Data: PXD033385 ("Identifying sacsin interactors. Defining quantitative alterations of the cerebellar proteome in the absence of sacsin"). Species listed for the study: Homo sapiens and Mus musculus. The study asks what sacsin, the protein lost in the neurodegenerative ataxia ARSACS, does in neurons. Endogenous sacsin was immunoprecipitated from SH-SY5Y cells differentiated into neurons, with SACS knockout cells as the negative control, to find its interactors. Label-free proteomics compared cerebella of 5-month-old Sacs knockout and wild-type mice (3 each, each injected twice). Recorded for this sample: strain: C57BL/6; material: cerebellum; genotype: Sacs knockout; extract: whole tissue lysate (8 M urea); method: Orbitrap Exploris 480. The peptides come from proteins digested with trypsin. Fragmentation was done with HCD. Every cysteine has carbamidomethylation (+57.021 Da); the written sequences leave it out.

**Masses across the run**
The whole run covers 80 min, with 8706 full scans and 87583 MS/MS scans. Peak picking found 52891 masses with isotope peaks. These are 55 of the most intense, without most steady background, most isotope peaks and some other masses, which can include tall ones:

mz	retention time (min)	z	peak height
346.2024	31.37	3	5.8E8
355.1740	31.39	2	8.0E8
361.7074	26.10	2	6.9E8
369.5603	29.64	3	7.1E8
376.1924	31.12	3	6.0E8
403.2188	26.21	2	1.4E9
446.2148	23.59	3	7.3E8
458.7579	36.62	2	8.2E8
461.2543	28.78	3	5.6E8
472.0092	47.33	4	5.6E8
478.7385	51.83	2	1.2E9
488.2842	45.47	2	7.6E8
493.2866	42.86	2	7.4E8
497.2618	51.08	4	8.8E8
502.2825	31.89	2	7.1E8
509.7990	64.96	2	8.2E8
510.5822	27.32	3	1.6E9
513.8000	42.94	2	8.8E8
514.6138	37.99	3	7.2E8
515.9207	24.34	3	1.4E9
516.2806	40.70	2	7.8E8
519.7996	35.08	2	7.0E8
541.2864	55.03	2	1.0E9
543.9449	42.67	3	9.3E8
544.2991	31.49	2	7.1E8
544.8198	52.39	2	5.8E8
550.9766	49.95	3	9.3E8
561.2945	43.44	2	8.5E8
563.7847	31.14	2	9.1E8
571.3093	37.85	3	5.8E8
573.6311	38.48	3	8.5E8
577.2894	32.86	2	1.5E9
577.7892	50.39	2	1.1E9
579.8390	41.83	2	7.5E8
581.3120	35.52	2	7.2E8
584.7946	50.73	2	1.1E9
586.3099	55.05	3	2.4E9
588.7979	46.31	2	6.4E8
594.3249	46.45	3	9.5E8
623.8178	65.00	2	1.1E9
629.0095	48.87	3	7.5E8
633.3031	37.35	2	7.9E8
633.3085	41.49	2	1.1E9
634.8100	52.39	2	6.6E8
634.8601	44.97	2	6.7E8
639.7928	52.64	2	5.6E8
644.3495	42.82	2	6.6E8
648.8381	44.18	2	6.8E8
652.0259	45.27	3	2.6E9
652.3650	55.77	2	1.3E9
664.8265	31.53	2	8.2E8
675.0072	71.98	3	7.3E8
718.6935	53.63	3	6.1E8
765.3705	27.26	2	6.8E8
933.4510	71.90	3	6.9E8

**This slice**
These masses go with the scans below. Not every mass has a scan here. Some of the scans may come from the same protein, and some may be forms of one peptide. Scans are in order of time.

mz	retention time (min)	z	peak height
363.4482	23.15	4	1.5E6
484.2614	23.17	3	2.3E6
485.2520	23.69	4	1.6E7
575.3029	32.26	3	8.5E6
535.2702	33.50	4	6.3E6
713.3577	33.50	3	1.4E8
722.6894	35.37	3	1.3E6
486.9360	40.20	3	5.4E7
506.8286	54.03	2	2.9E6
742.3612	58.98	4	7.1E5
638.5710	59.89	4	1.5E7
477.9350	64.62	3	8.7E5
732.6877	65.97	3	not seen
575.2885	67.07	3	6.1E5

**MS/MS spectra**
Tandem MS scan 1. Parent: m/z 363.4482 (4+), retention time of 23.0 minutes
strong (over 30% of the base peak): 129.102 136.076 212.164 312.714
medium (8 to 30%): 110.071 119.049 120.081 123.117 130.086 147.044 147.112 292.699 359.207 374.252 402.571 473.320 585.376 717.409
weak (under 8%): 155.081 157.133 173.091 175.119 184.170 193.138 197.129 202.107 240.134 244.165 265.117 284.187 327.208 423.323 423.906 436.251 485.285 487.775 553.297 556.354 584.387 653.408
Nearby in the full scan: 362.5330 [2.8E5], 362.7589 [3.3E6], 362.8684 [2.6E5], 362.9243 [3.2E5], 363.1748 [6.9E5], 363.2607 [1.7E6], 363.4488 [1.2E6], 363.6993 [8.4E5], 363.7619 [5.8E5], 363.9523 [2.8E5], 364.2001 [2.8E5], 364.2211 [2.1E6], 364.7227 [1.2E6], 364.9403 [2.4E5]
Peptide matches:
1. YEALKEPM(ox)VARK: fairly confident
From: Spectrin alpha chain, non-erythrocytic 1 (Sptan1, P16546)
What each peak is: 129.102 y_1-H2O+, 130.086 y_1-NH3+, 136.076 imm(Y), 147.112 y_1+, 265.117 a_2+, 327.208 y_6-CH4SO++, 359.207 y_6++, 374.252 y_3+, 473.320 y_4+, 487.775 y_8++, 556.354 y_5-CH4SO+, 653.408 y_6-CH4SO+, 717.409 y_6+

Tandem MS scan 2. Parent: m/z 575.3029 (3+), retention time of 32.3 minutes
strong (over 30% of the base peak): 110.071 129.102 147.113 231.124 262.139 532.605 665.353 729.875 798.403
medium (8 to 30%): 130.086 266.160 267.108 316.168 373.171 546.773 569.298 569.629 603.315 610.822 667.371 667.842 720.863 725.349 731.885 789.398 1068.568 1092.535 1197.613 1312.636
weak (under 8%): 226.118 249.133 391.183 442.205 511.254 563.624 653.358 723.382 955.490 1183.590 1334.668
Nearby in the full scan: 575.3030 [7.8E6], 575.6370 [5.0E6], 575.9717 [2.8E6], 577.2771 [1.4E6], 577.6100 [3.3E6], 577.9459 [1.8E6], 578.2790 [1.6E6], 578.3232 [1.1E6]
Peptide matches:
1. KHEGLERDLAALEDK: confident
From: Spectrin alpha chain, non-erythrocytic 1 (Sptan1, P16546)
What each peak is: 110.071 imm(H), 129.102 y_1-H2O+, 130.086 y_1-NH3+, 147.113 y_1+, 249.133 b_2-NH3+, 262.139 y_2+, 266.160 b_2+, 267.108 HE internal, 373.171 y_3-H2O+, 391.183 y_3+, 532.605 y_14+++, 569.298 prec-H2O+++, 569.629 prec-NH3+++, 610.822 b_11++, 665.353 y_12++, 720.863 y_13-H2O++, 729.875 y_13++, 731.885 b_13++, 789.398 b_14++, 798.403 y_14++

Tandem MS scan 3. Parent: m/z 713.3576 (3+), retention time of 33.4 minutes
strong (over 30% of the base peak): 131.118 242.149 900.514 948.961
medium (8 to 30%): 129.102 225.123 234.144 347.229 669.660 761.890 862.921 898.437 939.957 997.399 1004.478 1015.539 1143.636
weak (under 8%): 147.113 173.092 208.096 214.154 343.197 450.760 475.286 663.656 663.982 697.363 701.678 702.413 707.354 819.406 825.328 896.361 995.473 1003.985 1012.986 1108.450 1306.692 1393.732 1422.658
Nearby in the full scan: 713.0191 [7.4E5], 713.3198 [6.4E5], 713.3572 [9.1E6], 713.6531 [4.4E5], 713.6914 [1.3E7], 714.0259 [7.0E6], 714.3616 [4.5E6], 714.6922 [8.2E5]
Peptide matches:
1. LQTASDESYKDPTNIQLSK: confident
From: a variant or close relative of Spectrin alpha chain, non-erythrocytic 1 (Sptan1, P16546)
What each peak is: 129.102 y_1-H2O+, 147.113 y_1+, 173.092 TA internal, 214.154 a_2+, 225.123 b_2-NH3+, 234.144 y_2+, 242.149 b_2+, 343.197 b_3+, 347.229 y_3+, 450.760 y_8++, 475.286 y_4+, 697.363 y_12++, 702.413 y_6+, 707.354 prec-H2O+++, 761.890 y_13++, 819.406 y_14++, 862.921 y_15++, 898.437 y_16++, 900.514 y_8+, 939.957 y_17-H2O++, 948.961 y_17++, 1003.985 y_18-H2O++, 1004.478 y_18-NH3++, 1012.986 y_18++, 1015.539 y_9+, 1143.636 y_10+, 1306.692 y_11+, 1393.732 y_12+

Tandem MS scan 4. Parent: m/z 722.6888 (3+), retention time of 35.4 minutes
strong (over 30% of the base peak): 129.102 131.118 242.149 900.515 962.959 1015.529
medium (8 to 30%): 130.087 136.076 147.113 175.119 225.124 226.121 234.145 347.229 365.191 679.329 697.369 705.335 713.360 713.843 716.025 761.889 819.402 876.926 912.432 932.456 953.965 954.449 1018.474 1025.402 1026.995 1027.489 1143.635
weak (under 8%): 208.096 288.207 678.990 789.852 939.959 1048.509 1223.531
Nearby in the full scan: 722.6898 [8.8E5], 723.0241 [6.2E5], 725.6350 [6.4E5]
Compared with scan 3, the neutral mass is about 27.99 Da heavier. The peaks in common include that scan's y_2+, y_3+, y_8+, y_9+, y_10+, y_12++, y_13++ and y_14++. Moved by the same mass, divided by the ion's charge: scan 3's y_15++ to 876.926, y_16++ to 912.432, y_17++ to 962.959, y_18++ to 1026.995.
Peptide matches:
1. LQTAS(fo)DESYKDPTNIQLSK: fairly confident
From: a variant or close relative of Spectrin alpha chain, non-erythrocytic 1 (Sptan1, P16546)
What each peak is: 129.102 y_1-H2O+, 130.087 y_1-NH3+, 136.076 imm(Y), 147.113 y_1+, 225.124 b_2-NH3+, 234.145 y_2+, 242.149 b_2+, 347.229 y_3+, 697.369 y_12++, 761.889 y_13++, 789.852 b_14++, 819.402 y_14++, 876.926 y_15++, 900.515 y_8+, 912.432 y_16++, 953.965 y_17-H2O++, 954.449 y_17-NH3++, 962.959 y_17++, 1015.529 y_9+, 1018.474 y_18-NH3++, 1026.995 y_18++, 1027.489 y_18++ M+1, 1143.635 y_10+

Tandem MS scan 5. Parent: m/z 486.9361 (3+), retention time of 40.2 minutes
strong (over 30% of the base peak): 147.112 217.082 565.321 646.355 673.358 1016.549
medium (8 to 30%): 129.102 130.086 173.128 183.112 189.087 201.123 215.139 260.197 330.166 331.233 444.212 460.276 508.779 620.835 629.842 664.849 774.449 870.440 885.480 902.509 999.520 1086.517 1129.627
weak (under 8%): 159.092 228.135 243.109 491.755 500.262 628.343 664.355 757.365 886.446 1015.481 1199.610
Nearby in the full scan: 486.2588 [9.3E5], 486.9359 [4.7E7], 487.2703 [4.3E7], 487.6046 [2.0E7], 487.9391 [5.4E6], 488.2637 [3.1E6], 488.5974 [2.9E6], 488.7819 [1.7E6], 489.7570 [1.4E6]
Peptide matches:
1. LSELNQKWEALK: confident
From: Spectrin alpha chain, non-erythrocytic 1 (Sptan1, P16546)
What each peak is: 129.102 y_1-H2O+, 130.086 y_1-NH3+, 147.112 y_1+, 159.092 imm(W), 173.128 a_2+, 183.112 b_2-H2O+, 189.087 SE-CO internal, 201.123 b_2+, 217.082 SE internal, 228.135 LN internal, 243.109 NQ internal, 260.197 y_2+, 330.166 b_3+, 331.233 y_3+, 460.276 y_4+, 491.755 b_8-NH3++, 500.262 b_8++, 508.779 y_8++, 565.321 y_9++, 620.835 y_10-H2O++, 628.343 y_5-H2O+, 629.842 y_10++, 646.355 y_5+, 664.355 y_11-H2O++, 664.849 y_11-NH3++, 673.358 y_11++, 774.449 y_6+, 885.480 y_7-NH3+, 902.509 y_7+, 999.520 b_8+, 1016.549 y_8+, 1129.627 y_9+, 1199.610 b_10+

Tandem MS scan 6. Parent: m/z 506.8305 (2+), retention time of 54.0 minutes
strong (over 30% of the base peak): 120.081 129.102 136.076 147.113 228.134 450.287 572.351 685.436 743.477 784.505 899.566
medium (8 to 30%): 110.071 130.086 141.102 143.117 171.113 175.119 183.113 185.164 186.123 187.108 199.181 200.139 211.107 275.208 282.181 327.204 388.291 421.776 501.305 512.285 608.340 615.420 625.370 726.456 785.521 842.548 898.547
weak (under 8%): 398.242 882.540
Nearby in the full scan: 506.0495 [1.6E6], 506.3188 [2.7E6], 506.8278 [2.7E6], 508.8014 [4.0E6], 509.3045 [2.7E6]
Peptide matches:
1. IGVQNLLKK: confident
From: Spectrin alpha chain, non-erythrocytic 1 (Sptan1, P16546)
What each peak is: 129.102 y_1-H2O+, 130.086 y_1-NH3+, 143.117 a_2+, 147.113 y_1+, 171.113 b_2+, 200.139 VQ-CO internal, 228.134 VQ internal, 275.208 y_2+, 388.291 y_3+, 398.242 b_4+, 421.776 y_7++, 450.287 y_8++, 512.285 b_5+, 608.340 b_6-NH3+, 615.420 y_5+, 625.370 b_6+, 726.456 y_6-NH3+, 743.477 y_6+, 842.548 y_7+, 882.540 y_8-NH3+, 899.566 y_8+

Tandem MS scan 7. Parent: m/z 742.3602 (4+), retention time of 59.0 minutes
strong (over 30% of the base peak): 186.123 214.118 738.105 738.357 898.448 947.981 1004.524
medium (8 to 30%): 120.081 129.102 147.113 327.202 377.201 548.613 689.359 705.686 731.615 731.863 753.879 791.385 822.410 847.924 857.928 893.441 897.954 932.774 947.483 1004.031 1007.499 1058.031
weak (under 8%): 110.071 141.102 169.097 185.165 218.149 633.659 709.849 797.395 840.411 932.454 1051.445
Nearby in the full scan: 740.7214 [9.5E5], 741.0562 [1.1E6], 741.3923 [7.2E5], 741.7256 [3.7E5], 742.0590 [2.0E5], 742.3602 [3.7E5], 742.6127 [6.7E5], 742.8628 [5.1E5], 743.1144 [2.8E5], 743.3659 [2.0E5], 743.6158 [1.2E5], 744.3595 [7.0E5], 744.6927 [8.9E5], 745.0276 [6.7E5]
Peptide matches:
1. (carb)-KFEEFQTDLAAHEERVNEVSQFAAK: doubtful
2. K(carb)FEEFQTDLAAHEERVNEVSQFAAK: doubtful
The peaks do not settle the modification site.
From: Spectrin alpha chain, non-erythrocytic 1 (Sptan1, P16546), if the peptide is right
What each peak is (first sequence): 110.071 imm(H), 120.081 imm(F), 129.102 y_1-H2O+, 147.113 y_1+, 218.149 y_2+, 548.613 y_14+++, 633.659 y_17+++, 689.359 y_12++, 705.686 y_19+++, 738.105 prec-NH3++++, 738.357 prec-NH3++++ M+1, 753.879 y_13++, 797.395 y_21+++, 822.410 y_14++, 840.411 y_22+++, 857.928 y_15++, 893.441 y_16++, 932.454 y_24+++, 1007.499 y_18++, 1051.445 b_8-NH3+, 1058.031 y_19++

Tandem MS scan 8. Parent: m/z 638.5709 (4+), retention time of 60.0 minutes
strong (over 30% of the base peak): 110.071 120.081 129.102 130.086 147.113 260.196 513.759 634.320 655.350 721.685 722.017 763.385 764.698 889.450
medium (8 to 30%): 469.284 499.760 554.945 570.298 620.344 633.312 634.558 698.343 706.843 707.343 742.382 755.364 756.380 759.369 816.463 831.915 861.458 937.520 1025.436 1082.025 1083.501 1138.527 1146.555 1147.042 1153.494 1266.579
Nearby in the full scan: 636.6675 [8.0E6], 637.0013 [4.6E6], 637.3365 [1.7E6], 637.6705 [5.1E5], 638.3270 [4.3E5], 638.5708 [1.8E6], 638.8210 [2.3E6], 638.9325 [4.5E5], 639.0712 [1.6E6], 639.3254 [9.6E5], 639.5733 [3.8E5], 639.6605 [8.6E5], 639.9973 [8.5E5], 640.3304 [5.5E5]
Peptide matches:
1. RAQLADSFHLQQFFRDSDELK: confident
From: Spectrin alpha chain, non-erythrocytic 1 (Sptan1, P16546)
What each peak is: 110.071 imm(H), 120.081 imm(F), 129.102 y_1-H2O+, 130.086 y_1-NH3+, 147.113 y_1+, 260.196 y_2+, 469.284 b_4+, 513.759 b_9++, 554.945 y_13+++, 570.298 b_10++, 655.350 b_6+, 706.843 y_11++, 707.343 y_11++ M+1, 721.685 b_18+++, 722.017 b_18+++ M+1, 742.382 b_7+, 763.385 y_12++, 764.698 b_19+++, 831.915 y_13++, 861.458 a_8+, 889.450 b_8+, 1082.025 b_18++

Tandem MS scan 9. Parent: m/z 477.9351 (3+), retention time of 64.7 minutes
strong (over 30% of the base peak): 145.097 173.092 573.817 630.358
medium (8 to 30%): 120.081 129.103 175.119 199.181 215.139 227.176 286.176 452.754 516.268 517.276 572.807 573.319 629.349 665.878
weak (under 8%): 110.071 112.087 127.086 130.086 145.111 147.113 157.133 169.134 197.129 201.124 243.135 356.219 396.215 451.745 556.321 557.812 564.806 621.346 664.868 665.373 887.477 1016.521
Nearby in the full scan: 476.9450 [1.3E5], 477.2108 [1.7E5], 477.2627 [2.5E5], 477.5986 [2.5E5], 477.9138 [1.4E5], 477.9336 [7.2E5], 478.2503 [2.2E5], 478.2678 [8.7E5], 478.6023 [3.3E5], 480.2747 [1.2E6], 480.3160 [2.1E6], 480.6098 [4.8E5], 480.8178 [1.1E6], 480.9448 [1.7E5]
Peptide matches:
1. TALLELW(diox)ELRR: fairly confident
From: Spectrin alpha chain, non-erythrocytic 1 (Sptan1, P16546)
What each peak is: 112.087 imm(R-NH3), 145.097 a_2+, 173.092 b_2+, 175.119 y_1+, 199.181 LL-CO internal, 215.139 LE-CO internal, 227.176 LL internal, 243.135 LE internal, 286.176 b_3+, 356.219 LLE internal, 396.215 y_5++, 452.754 y_6++, 517.276 y_7++, 556.321 y_4-NH3+, 564.806 y_8-H2O++, 573.817 y_8++, 621.346 y_9-H2O++, 629.349 b_10++, 630.358 y_9++, 665.878 y_10++, 887.477 y_6-NH3+, 1016.521 y_7-NH3+

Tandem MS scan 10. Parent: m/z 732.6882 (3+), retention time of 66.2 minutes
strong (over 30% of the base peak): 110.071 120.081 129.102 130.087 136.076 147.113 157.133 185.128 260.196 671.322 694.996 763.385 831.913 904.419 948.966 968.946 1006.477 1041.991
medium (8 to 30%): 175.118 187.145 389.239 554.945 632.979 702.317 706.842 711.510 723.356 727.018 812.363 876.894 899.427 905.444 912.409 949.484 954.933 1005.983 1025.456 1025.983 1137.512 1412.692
Compared with scan 8, the neutral mass is about 355.21 Da lighter. The peaks in common include that scan's y_1+, y_2+, y_11++, y_12++ and y_13++. Moved by the same mass, divided by the ion's charge: that scan's b_18++ to 904.419 (b_15++ here).
Peptide matches:
1. LADSFHLQQFFRDSDELK: fairly confident
From: Spectrin alpha chain, non-erythrocytic 1 (Sptan1, P16546)
What each peak is: 110.071 imm(H), 120.081 imm(F), 129.102 y_1-H2O+, 130.087 y_1-NH3+, 147.113 y_1+, 157.133 a_2+, 185.128 b_2+, 260.196 y_2+, 389.239 y_3+, 632.979 y_15+++, 671.322 y_16+++, 694.996 y_17+++, 706.842 y_11++, 727.018 prec-NH3+++, 763.385 y_12++, 831.913 y_13++, 904.419 b_15++, 905.444 y_14++, 948.966 y_15++, 968.946 b_16++, 1006.477 y_16++, 1041.991 y_17++, 1412.692 y_11+

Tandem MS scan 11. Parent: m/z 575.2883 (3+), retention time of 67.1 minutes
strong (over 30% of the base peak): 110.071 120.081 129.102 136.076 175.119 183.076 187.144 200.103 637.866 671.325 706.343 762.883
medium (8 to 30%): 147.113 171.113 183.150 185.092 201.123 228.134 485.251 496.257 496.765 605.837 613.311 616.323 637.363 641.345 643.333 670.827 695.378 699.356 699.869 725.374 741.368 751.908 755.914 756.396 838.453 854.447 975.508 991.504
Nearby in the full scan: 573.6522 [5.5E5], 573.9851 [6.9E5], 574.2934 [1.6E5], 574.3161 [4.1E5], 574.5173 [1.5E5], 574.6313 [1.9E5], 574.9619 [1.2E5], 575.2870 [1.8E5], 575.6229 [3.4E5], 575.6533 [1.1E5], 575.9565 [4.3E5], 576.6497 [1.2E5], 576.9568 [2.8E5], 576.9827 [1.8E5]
Peptide matches: no confident match

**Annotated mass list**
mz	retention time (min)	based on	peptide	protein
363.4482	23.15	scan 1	YEALKEPM(ox)VARK	Sptan1
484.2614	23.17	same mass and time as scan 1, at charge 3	YEALKEPM(ox)VARK	Sptan1
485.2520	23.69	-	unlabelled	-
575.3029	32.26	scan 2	KHEGLERDLAALEDK	Sptan1
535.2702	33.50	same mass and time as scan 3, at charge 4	LQTASDESYKDPTNIQLSK	a variant or close relative of Sptan1
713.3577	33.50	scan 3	LQTASDESYKDPTNIQLSK	a variant or close relative of Sptan1
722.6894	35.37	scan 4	LQTAS(fo)DESYKDPTNIQLSK	a variant or close relative of Sptan1
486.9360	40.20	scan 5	LSELNQKWEALK	Sptan1
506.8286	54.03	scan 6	IGVQNLLKK	Sptan1
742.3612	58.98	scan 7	(carb)-KFEEFQTDLAAHEERVNEVSQFAAK (only a guess)	Sptan1, if the peptide is right
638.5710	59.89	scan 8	RAQLADSFHLQQFFRDSDELK	Sptan1
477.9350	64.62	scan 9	TALLELW(diox)ELRR	Sptan1
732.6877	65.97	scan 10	LADSFHLQQFFRDSDELK	Sptan1
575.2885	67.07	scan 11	unlabelled	-

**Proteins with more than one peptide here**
- Scans 1, 2, 3, 4, 5, 6, 8, 9 and 10: 8 peptides of Spectrin alpha chain, non-erythrocytic 1 (Sptan1, P16546) or of its close relatives. Scan 7 may belong here too.